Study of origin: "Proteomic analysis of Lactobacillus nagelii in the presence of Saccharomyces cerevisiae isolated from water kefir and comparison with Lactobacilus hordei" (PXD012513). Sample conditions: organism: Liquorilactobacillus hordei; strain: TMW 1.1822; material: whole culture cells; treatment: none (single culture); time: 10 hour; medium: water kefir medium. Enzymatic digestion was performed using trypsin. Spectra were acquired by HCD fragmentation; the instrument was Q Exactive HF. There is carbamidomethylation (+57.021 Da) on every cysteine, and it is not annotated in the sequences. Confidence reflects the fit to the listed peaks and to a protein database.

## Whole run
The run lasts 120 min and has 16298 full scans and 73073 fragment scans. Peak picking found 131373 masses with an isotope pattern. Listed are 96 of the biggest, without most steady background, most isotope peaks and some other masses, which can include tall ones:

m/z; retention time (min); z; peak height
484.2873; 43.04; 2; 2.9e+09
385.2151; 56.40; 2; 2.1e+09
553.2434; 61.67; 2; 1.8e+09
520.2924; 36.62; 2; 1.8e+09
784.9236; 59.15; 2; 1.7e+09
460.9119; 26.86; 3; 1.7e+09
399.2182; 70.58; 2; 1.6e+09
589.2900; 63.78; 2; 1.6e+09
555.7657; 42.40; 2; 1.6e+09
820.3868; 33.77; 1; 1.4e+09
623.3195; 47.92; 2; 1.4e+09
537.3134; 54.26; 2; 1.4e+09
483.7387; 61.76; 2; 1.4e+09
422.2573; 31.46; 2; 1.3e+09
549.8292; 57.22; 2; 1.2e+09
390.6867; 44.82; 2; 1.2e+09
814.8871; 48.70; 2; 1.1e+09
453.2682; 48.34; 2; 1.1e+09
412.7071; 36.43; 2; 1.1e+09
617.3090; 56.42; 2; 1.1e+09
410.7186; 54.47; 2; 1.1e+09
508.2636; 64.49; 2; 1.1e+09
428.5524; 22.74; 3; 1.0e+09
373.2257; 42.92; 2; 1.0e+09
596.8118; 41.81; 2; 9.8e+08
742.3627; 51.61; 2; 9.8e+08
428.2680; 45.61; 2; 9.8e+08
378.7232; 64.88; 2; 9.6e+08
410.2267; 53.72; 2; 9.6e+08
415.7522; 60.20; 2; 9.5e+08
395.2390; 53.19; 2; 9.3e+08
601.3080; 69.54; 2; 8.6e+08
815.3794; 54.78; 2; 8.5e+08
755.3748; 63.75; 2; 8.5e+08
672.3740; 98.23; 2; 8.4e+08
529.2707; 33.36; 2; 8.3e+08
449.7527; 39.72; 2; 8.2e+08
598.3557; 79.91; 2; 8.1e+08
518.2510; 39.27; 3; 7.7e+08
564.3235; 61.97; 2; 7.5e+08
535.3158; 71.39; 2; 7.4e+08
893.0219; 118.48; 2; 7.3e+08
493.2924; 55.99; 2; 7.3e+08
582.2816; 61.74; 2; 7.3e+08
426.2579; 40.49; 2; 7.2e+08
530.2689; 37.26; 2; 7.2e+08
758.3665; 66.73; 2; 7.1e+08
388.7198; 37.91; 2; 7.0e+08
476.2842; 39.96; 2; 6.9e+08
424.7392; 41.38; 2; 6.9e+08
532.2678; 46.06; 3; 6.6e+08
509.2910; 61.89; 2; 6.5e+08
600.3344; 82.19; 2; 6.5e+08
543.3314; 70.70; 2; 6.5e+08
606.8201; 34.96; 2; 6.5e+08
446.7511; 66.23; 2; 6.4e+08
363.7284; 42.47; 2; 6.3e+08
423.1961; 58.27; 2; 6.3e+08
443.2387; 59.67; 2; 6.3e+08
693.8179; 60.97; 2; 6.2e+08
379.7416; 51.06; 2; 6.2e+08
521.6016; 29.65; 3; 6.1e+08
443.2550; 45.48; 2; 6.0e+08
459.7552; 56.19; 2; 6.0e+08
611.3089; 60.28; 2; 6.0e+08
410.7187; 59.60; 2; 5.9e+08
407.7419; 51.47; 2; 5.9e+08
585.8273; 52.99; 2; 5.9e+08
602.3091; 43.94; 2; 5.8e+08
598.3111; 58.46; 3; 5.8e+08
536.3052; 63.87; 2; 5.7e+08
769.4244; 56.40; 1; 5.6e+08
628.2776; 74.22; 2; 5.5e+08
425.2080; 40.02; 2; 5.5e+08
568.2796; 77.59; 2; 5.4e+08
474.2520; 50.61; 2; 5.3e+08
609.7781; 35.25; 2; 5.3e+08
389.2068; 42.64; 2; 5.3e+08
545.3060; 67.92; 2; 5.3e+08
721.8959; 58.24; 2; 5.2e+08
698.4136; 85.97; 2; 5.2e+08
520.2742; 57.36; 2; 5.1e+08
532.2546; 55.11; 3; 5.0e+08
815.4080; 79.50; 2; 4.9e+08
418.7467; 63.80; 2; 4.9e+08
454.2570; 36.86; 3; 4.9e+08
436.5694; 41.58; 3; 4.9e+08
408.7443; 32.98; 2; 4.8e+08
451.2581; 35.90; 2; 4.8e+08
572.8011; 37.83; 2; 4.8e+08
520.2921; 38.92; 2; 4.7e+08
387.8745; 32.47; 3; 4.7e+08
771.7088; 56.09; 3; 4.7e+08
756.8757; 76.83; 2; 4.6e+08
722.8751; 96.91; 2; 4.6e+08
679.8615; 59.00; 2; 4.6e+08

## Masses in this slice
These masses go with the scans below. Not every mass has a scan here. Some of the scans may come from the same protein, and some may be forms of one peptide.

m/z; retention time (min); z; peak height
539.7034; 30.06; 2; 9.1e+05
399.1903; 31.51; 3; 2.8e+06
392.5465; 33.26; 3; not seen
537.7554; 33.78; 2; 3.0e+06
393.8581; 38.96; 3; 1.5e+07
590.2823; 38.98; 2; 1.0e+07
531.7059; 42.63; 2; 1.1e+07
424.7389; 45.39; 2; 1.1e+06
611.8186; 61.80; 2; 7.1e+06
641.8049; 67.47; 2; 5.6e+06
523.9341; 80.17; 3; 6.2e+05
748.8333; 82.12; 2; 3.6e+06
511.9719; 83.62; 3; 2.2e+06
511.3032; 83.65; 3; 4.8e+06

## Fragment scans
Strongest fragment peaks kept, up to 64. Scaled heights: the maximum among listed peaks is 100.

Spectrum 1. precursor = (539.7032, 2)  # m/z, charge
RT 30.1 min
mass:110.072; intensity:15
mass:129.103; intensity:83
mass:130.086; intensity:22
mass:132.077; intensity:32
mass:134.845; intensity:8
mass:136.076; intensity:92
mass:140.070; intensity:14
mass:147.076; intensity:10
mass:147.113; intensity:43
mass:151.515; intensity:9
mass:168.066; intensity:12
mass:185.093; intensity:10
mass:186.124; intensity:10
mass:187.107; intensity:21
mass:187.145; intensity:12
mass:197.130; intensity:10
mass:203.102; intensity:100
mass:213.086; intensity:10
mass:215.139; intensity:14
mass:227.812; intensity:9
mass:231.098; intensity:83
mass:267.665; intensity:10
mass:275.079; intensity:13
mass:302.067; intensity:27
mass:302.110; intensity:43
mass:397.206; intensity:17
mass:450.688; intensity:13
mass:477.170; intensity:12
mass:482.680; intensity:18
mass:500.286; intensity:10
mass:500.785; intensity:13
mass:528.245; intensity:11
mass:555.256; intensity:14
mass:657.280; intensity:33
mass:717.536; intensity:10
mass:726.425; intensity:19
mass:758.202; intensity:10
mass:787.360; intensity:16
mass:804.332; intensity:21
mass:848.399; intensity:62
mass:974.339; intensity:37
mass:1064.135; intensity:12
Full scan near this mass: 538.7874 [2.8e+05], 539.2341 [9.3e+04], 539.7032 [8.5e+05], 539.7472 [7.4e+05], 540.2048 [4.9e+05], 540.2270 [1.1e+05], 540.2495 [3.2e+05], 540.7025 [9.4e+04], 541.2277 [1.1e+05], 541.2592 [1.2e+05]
Call: NCM[Oxidation]EMSYK
P(correct): 0.99
From: Beta-1,6-galactofuranosyltransferase (BSQ49_04365, A0A3S6QNG2, Liquorilactobacillus hordei)
Fragment annotation:
* 129.10 = y1-H2O+
* 130.09 = y1-NH3+
* 136.08 = imm(Y)
* 147.11 = y1+
* 275.08 = b2+
* 397.21 = y3+
* 482.68 = y7++
* 528.25 = y4+

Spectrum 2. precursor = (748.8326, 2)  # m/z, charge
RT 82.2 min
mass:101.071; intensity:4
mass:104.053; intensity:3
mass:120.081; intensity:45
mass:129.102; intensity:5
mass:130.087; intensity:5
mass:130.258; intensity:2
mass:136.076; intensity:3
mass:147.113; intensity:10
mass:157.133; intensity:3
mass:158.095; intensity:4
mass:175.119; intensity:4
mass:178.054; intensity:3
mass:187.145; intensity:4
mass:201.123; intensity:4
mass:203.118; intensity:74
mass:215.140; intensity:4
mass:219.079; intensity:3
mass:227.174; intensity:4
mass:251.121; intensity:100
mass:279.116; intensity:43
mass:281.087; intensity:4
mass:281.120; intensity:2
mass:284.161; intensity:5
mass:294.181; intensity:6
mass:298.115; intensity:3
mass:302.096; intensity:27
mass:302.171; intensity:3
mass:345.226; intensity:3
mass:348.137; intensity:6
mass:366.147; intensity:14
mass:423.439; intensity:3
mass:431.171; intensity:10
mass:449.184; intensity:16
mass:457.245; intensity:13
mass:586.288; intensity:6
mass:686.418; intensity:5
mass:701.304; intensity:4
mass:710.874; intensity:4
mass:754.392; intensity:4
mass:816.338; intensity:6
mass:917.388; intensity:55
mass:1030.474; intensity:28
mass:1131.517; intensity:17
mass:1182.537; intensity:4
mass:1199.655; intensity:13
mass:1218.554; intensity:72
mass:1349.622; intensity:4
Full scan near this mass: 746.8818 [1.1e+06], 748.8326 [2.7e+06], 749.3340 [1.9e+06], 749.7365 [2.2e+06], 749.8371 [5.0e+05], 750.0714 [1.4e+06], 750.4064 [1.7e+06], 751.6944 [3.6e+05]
Call: FMSTITDDEYFK
P(correct): 0.99
From: Beta-1,6-galactofuranosyltransferase (BSQ49_04365, A0A3S6QNG2, Liquorilactobacillus hordei)
Fragment annotation:
* 104.05 = imm(M)
* 120.08 = imm(F)
* 129.10 = y1-H2O+
* 130.09 = y1-NH3+
* 136.08 = imm(Y)
* 147.11 = y1+
* 187.15 = int TI-CO
* 215.14 = int TI
* 219.08 = int MS
* 251.12 = a2+
* 279.12 = b2+
* 284.16 = int STI-H2O
* 294.18 = y2+
* 302.17 = int STI
* 348.14 = b3-H2O+
* 366.15 = b3+
* 449.18 = b4-H2O+
* 457.25 = y3+
* 586.29 = y4+
* 816.34 = y6+
* 917.39 = y7+
* 1030.47 = y8+
* 1131.52 = y9+
* 1218.55 = y10+

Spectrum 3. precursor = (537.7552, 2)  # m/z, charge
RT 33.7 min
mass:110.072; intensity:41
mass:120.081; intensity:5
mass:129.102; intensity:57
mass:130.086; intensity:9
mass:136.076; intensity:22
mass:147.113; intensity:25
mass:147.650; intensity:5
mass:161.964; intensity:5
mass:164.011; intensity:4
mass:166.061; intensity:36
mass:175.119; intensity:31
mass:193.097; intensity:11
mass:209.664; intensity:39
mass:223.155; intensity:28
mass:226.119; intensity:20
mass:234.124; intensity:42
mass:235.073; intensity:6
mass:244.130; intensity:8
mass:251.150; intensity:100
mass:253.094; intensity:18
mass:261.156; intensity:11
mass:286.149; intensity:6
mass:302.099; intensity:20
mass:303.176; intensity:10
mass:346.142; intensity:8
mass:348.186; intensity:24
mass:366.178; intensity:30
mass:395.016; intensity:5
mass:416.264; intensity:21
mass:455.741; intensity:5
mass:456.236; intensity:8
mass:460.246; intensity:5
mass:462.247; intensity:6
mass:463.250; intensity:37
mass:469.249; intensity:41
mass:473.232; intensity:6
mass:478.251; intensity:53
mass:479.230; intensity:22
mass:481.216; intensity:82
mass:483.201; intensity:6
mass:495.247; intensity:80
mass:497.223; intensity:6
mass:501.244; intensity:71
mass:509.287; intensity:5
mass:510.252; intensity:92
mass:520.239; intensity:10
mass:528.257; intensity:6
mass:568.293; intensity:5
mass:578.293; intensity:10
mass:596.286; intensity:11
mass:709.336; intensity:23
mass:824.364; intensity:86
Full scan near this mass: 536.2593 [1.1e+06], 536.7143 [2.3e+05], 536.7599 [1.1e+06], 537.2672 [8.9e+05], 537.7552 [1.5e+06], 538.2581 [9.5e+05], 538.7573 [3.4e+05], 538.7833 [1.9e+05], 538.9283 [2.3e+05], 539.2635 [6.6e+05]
Call: LHDMVMSNK
P(correct): 0.99
From: Ion transporter (BSQ49_08800, A0A3S6QQG0, Liquorilactobacillus hordei)
Fragment annotation:
* 110.07 = imm(H)
* 129.10 = y1-H2O+
* 130.09 = y1-NH3+
* 147.11 = y1+
* 223.16 = a2+
* 244.13 = y2-NH3+
* 251.15 = b2+
* 261.16 = y2+
* 346.14 = int DMV
* 348.19 = y3+
* 366.18 = b3+
* 479.23 = y4+
* 481.22 = y8++
* 483.20 = int HDMV
* 497.22 = b4+
* 568.29 = a5+
* 578.29 = y5+
* 596.29 = b5+
* 709.34 = y6+
* 824.36 = y7+

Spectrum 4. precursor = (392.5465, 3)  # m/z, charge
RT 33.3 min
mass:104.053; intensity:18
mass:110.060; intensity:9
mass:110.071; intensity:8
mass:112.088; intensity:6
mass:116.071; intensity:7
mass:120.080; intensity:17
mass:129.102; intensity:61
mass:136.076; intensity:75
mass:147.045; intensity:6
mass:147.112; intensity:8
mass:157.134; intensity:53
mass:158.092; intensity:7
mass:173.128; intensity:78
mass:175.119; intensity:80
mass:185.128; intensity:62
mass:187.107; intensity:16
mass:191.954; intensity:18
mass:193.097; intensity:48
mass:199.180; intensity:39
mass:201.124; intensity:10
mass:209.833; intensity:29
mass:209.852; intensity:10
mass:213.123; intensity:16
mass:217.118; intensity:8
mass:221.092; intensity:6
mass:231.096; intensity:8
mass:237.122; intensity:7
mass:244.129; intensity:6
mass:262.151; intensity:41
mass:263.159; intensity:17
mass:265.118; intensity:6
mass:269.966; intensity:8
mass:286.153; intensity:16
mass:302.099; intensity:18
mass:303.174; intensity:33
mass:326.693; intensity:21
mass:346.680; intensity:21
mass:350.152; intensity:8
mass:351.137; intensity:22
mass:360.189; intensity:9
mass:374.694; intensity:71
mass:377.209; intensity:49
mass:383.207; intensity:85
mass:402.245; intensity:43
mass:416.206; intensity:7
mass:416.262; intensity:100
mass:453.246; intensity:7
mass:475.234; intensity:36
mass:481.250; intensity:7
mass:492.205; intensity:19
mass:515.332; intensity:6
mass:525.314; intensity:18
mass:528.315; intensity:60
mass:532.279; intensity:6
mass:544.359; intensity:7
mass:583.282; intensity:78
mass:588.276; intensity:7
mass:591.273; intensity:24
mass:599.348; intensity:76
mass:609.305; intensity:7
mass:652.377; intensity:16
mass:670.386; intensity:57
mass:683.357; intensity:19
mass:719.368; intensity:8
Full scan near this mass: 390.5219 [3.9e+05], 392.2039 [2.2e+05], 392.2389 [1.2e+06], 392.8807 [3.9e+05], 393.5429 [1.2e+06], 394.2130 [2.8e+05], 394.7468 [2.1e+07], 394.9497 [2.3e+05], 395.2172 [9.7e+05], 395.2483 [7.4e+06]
Call: LITEKVDDSR
P(correct): 0.99
From: Ion transporter (BSQ49_08800, A0A3S6QQG0, Liquorilactobacillus hordei)
Fragment annotation:
* 112.09 = imm(R-NH3)
* 158.09 = y1-NH3+
* 175.12 = y1+
* 199.18 = a2+
* 262.15 = y2+
* 360.19 = y6++
* 475.23 = y8++
* 492.21 = y4+
* 591.27 = y5+
* 719.37 = y6+

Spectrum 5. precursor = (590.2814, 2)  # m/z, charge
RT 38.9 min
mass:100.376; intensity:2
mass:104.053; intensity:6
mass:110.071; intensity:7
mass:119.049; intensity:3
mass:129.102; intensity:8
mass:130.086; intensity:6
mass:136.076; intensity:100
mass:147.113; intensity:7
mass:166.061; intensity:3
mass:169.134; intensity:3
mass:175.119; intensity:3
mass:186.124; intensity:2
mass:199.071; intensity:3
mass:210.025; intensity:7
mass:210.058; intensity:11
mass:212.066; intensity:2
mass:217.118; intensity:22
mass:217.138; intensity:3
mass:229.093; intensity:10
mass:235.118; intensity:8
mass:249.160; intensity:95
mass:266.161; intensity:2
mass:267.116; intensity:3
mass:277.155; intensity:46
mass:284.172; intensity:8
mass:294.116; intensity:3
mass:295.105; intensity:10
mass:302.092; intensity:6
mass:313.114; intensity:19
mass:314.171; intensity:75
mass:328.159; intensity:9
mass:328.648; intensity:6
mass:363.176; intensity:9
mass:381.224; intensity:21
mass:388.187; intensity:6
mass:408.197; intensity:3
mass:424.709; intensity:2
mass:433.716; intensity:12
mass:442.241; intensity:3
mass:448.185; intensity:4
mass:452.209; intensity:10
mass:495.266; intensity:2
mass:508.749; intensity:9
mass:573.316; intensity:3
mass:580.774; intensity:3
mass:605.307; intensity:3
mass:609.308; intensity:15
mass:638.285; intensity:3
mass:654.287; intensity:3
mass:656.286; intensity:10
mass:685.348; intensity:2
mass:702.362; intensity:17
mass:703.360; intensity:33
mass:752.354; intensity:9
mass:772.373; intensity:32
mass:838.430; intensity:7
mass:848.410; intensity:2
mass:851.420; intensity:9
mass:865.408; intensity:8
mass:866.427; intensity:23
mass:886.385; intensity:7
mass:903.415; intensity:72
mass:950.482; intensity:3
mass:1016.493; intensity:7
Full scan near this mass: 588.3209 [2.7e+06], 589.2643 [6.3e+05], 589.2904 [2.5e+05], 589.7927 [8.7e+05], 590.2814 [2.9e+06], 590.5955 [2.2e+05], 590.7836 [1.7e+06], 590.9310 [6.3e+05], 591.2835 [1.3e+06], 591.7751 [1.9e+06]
Call: YLMYNNPHK
P(correct): 0.99
From: Beta-1,6-galactofuranosyltransferase (BSQ49_04365, A0A3S6QNG2, Liquorilactobacillus hordei)
Fragment annotation:
* 104.05 = imm(M)
* 110.07 = imm(H)
* 129.10 = y1-H2O+
* 130.09 = y1-NH3+
* 136.08 = imm(Y)
* 147.11 = y1+
* 229.09 = int NN
* 235.12 = int PH
* 249.16 = a2+
* 266.16 = y2-H2O+
* 277.16 = b2+
* 284.17 = y2+
* 381.22 = y3+
* 408.20 = b3+
* 452.21 = y7++
* 495.27 = y4+
* 508.75 = y8++
* 609.31 = y5+
* 772.37 = y6+
* 886.39 = y7-NH3+
* 903.42 = y7+
* 1016.49 = y8+

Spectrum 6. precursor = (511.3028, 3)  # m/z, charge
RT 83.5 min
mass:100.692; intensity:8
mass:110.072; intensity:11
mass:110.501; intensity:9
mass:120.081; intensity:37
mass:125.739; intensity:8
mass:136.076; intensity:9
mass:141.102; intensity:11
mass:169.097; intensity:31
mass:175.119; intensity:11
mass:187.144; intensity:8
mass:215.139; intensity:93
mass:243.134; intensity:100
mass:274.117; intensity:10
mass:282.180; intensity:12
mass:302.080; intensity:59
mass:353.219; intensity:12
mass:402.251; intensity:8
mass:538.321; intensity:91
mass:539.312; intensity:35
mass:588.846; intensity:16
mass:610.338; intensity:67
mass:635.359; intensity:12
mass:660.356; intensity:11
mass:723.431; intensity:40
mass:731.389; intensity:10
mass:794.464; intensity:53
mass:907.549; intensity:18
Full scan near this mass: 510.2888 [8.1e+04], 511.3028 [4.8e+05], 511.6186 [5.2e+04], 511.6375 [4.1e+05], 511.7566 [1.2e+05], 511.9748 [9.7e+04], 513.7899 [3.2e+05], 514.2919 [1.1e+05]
Call: IELTPALAIAHVQR
P(correct): 0.99
From: Ion transporter (BSQ49_08800, A0A3S6QQG0, Liquorilactobacillus hordei)
Fragment annotation:
* 110.07 = imm(H)
* 141.10 = int PA-CO
* 169.10 = int PA
* 175.12 = y1+
* 215.14 = a2+
* 243.13 = b2+
* 282.18 = int PAL
* 353.22 = int PALA
* 402.25 = y3+
* 538.32 = y10++
* 539.31 = y4+
* 588.85 = y11++
* 610.34 = y5+
* 723.43 = y6+
* 794.46 = y7+
* 907.55 = y8+

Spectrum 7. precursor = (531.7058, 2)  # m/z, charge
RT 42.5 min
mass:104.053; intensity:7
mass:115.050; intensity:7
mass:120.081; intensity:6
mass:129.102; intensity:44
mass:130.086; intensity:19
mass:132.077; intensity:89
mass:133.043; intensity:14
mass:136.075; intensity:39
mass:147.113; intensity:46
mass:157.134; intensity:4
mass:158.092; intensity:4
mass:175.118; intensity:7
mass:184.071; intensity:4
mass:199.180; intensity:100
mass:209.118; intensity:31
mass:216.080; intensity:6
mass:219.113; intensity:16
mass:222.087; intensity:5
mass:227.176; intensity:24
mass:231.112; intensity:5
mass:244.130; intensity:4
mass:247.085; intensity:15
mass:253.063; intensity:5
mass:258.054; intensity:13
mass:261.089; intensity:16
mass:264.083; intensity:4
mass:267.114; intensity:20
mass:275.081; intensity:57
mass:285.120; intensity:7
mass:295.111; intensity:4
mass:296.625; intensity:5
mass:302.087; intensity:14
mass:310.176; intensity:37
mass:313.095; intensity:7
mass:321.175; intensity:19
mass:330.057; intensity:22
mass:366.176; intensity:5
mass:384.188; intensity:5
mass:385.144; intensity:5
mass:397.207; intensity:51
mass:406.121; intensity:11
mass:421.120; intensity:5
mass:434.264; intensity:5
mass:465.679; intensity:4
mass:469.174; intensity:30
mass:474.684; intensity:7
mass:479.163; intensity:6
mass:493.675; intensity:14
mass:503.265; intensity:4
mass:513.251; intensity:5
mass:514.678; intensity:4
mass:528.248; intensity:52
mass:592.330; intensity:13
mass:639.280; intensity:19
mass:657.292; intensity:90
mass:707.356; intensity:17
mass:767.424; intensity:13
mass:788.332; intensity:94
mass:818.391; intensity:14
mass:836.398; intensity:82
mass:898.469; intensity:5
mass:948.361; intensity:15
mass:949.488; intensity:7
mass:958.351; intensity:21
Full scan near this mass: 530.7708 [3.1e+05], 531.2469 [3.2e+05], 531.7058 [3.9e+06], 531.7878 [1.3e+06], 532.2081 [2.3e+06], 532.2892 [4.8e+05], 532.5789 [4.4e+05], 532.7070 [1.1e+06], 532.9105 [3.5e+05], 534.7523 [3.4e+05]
Relative to scan 1, this peptide measures about 15.99 Da lighter. The peaks in common include that scan's b2+, y1+, y3+ and y4+. Moved by the same mass, divided by the ion's charge: scan 1's y7++ to 474.68.
Call: NCMEMSYK
P(correct): 0.99
From: Beta-1,6-galactofuranosyltransferase (BSQ49_04365, A0A3S6QNG2, Liquorilactobacillus hordei)
Fragment annotation:
* 104.05 = imm(M)
* 129.10 = y1-H2O+
* 130.09 = y1-NH3+
* 133.04 = imm(C(cam))
* 136.08 = imm(Y)
* 147.11 = y1+
* 247.09 = a2+
* 258.05 = b2-NH3+
* 261.09 = int ME
* 275.08 = b2+
* 310.18 = y2+
* 397.21 = y3+
* 406.12 = b3+
* 421.12 = int CME
* 465.68 = y7-H2O++
* 474.68 = y7++
* 479.16 = int MEMS
* 528.25 = y4+
* 639.28 = y5-H2O+
* 657.29 = y5+
* 788.33 = y6+
* 948.36 = y7+
Probably co-isolated: LIEDGTISSK [z=2] - b2+ 227.18, y3+ 321.18, y4+ 434.26, y6+ 592.33, y7+ 707.36, y8+ 836.40, y9+ 949.49

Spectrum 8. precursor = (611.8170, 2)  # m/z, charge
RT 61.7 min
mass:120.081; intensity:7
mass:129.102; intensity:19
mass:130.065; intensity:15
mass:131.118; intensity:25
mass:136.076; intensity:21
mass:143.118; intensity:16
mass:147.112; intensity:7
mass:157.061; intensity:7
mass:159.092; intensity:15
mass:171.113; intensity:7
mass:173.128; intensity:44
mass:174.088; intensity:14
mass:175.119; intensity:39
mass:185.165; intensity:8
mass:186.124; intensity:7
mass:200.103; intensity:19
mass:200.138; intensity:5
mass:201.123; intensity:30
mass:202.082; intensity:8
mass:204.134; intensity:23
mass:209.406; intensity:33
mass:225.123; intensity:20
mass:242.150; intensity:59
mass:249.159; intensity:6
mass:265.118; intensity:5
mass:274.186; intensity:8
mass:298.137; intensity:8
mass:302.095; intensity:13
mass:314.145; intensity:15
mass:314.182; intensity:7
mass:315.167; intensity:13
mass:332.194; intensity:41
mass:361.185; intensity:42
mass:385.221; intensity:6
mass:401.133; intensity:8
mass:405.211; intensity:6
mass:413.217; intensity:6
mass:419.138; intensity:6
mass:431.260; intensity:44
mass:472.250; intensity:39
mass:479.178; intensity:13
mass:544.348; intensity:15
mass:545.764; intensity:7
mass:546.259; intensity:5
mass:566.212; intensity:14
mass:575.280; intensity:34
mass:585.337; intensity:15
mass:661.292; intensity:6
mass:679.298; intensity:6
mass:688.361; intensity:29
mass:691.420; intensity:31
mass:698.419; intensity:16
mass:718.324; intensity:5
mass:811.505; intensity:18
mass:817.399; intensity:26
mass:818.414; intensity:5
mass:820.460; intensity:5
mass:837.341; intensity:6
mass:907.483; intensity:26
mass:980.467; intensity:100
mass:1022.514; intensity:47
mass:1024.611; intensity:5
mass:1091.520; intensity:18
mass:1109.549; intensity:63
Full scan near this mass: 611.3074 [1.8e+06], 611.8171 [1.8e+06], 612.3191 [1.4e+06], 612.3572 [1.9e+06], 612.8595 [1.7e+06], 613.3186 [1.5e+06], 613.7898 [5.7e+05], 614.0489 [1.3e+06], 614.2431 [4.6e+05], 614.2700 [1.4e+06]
Call: ISDSEFIVQGK
P(correct): 0.99
From: Ion transporter (BSQ49_08800, A0A3S6QQG0, Liquorilactobacillus hordei)
Fragment annotation:
* 120.08 = imm(F)
* 129.10 = y1-H2O+
* 147.11 = y1+
* 173.13 = a2+
* 186.12 = y2-H2O+
* 201.12 = b2+
* 204.13 = y2+
* 298.14 = b3-H2O+
* 314.18 = y3-H2O+
* 315.17 = y3-NH3+
* 332.19 = y3+
* 419.14 = int SDSE
* 431.26 = y4+
* 479.18 = int DSEF
* 544.35 = y5+
* 661.29 = b6-H2O+
* 679.30 = b6+
* 691.42 = y6+
* 820.46 = y7+
* 907.48 = y8+
* 1022.51 = y9+
* 1091.52 = y10-H2O+
* 1109.55 = y10+
Probably co-isolated: AQNVIILPNNK [z=2] - b2+ 200.10, b3+ 314.15, b4+ 413.22, y4+ 472.25, y5+ 585.34, y6+ 698.42, y7+ 811.51, y9+ 1024.61

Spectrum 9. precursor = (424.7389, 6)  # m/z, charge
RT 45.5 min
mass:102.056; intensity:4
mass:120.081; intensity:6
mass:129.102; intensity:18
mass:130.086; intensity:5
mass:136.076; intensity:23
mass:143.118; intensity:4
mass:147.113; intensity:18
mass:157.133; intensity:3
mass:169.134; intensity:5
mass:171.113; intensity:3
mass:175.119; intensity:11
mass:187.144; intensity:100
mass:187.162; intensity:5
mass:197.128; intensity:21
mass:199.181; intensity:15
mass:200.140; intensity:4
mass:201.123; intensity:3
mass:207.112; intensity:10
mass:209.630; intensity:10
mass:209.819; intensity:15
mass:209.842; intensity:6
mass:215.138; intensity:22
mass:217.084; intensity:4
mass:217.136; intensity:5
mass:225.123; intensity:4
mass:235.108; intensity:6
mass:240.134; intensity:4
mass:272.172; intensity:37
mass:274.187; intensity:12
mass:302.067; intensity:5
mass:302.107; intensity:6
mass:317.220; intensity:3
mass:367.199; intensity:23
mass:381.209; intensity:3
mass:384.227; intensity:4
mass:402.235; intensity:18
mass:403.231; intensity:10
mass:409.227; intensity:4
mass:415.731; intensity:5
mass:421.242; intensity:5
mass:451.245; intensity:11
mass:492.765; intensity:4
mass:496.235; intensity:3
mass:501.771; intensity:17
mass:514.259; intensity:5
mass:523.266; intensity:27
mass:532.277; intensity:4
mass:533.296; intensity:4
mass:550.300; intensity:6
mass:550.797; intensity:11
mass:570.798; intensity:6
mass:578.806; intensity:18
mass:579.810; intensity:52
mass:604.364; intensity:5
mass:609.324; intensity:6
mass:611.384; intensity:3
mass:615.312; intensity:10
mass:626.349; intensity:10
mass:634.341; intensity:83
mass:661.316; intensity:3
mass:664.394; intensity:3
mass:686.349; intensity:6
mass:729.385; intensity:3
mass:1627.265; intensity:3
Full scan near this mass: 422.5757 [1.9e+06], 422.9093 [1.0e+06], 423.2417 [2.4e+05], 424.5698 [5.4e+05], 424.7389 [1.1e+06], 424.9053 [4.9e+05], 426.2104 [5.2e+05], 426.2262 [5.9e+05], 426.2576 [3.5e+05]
Call: no peptide assigned

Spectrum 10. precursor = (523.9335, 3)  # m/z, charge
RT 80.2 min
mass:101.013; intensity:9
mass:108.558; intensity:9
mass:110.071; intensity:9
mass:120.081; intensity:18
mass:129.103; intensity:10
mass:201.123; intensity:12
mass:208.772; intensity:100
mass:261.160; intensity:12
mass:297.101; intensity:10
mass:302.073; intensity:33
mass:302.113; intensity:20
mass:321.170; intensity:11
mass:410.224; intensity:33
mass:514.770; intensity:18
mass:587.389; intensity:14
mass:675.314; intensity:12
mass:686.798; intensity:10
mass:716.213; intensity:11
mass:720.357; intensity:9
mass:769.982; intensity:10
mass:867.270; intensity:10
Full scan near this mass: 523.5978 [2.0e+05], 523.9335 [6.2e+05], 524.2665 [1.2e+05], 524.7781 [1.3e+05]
Call: no reliable match

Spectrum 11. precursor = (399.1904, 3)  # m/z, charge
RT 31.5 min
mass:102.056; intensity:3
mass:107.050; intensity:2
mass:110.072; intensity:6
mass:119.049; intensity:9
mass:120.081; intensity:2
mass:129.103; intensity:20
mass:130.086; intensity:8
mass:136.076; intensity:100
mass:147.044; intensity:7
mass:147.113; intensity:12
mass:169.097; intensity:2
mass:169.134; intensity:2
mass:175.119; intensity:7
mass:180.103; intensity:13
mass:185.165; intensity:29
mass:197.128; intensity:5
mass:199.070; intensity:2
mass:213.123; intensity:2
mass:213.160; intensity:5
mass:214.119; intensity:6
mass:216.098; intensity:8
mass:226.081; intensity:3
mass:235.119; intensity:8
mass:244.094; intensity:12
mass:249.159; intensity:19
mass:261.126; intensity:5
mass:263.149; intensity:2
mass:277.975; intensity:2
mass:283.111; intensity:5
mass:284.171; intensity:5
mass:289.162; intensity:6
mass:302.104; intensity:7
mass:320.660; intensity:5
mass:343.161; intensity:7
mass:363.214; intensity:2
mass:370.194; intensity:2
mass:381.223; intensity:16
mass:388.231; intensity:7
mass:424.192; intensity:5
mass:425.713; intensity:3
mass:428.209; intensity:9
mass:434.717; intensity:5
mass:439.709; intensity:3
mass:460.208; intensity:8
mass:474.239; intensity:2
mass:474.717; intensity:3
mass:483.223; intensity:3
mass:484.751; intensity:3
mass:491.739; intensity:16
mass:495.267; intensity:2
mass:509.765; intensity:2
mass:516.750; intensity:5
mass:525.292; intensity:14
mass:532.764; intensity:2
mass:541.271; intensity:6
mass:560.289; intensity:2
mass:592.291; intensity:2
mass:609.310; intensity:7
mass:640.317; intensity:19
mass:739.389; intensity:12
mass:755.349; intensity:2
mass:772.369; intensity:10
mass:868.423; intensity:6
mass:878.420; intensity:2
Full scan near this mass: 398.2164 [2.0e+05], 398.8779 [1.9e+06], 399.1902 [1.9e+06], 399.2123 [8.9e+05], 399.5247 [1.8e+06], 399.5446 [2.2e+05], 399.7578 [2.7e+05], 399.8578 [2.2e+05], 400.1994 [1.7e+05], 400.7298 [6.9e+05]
Relative to scan 5, this peptide measures about 16.00 Da heavier. Recurring here: scan 5's y1+, y2+, y3+, y4+, y5+ and y6+. Shifted by that mass, divided by the ion's charge: that scan's b3+ to 424.19, y7++ to 460.21, y8++ to 516.75.
Call: YLM[Oxidation]YNNPHK
P(correct): 0.99
From: Beta-1,6-galactofuranosyltransferase (BSQ49_04365, A0A3S6QNG2, Liquorilactobacillus hordei)
Fragment annotation:
* 110.07 = imm(H)
* 129.10 = y1-H2O+
* 130.09 = y1-NH3+
* 136.08 = imm(Y)
* 147.11 = y1+
* 235.12 = int PH
* 249.16 = a2+
* 261.13 = int LM[Oxidation]
* 284.17 = y2+
* 363.21 = y3-H2O+
* 381.22 = y3+
* 424.19 = b3+
* 428.21 = y7-CH4SO++
* 460.21 = y7++
* 484.75 = y8-CH4SO++
* 495.27 = y4+
* 516.75 = y8++
* 609.31 = y5+
* 755.35 = y6-NH3+
* 772.37 = y6+
Probably co-isolated: IVNEVDHVNR [z=3] - y1+ 175.12, b2+ 213.16, y2+ 289.16, y3+ 388.23, y4+ 525.29, y5+ 640.32, y6+ 739.39, y7+ 868.42

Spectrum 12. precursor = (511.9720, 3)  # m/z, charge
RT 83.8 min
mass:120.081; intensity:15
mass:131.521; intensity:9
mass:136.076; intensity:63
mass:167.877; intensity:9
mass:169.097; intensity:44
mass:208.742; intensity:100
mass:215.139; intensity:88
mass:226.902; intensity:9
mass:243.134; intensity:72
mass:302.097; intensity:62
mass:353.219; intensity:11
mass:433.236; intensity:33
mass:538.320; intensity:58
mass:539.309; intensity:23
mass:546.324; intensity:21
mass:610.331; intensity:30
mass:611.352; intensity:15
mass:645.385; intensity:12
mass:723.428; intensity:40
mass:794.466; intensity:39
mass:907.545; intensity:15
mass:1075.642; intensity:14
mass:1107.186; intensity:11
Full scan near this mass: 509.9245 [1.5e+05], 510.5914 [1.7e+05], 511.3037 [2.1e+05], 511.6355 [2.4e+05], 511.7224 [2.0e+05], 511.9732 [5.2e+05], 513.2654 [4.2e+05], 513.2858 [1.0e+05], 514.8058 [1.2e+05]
Call: IELTPALAIAHVQR with an M+2 precursor
P(correct): 0.99
From: Ion transporter (BSQ49_08800, A0A3S6QQG0, Liquorilactobacillus hordei)
Fragment annotation:
* 169.10 = int PA
* 215.14 = a2+
* 243.13 = b2+
* 353.22 = int PALA
* 538.32 = y10++
* 539.31 = y4+
* 610.33 = y5+
* 645.39 = y12++
* 723.43 = y6+
* 794.47 = y7+
* 907.55 = y8+
* 1075.64 = y10+

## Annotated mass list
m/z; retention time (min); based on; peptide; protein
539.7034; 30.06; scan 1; NCM[Oxidation]EMSYK; Beta-1,6-galactofuranosyltransferase (A0A3S6QNG2)
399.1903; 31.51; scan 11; YLM[Oxidation]YNNPHK; Beta-1,6-galactofuranosyltransferase (A0A3S6QNG2)
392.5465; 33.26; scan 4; LITEKVDDSR; Ion transporter (A0A3S6QQG0)
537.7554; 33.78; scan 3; LHDMVMSNK; Ion transporter (A0A3S6QQG0)
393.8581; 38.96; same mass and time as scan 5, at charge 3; YLMYNNPHK; Beta-1,6-galactofuranosyltransferase (A0A3S6QNG2)
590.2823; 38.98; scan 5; YLMYNNPHK; Beta-1,6-galactofuranosyltransferase (A0A3S6QNG2)
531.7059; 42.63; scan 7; NCMEMSYK; Beta-1,6-galactofuranosyltransferase (A0A3S6QNG2)
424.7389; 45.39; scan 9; not assigned; -
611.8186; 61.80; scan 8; ISDSEFIVQGK; Ion transporter (A0A3S6QQG0)
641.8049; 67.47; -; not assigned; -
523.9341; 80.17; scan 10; not assigned; -
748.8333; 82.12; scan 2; FMSTITDDEYFK; Beta-1,6-galactofuranosyltransferase (A0A3S6QNG2)
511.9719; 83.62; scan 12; IELTPALAIAHVQR with an M+2 precursor; Ion transporter (A0A3S6QQG0)
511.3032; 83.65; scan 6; IELTPALAIAHVQR; Ion transporter (A0A3S6QQG0)

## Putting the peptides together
- Scans 1, 2, 5, 7 and 11: 3 peptides of Beta-1,6-galactofuranosyltransferase (BSQ49_04365, A0A3S6QNG2, Liquorilactobacillus hordei). These scans cover residues 247-255, 296-307 and 311-318 of its 337 residues.
- Scans 3, 4, 6, 8 and 12: 4 peptides of Ion transporter (BSQ49_08800, A0A3S6QQG0, Liquorilactobacillus hordei). These scans cover residues 140-148, 336-346, 395-404 and 410-423 of its 427 residues.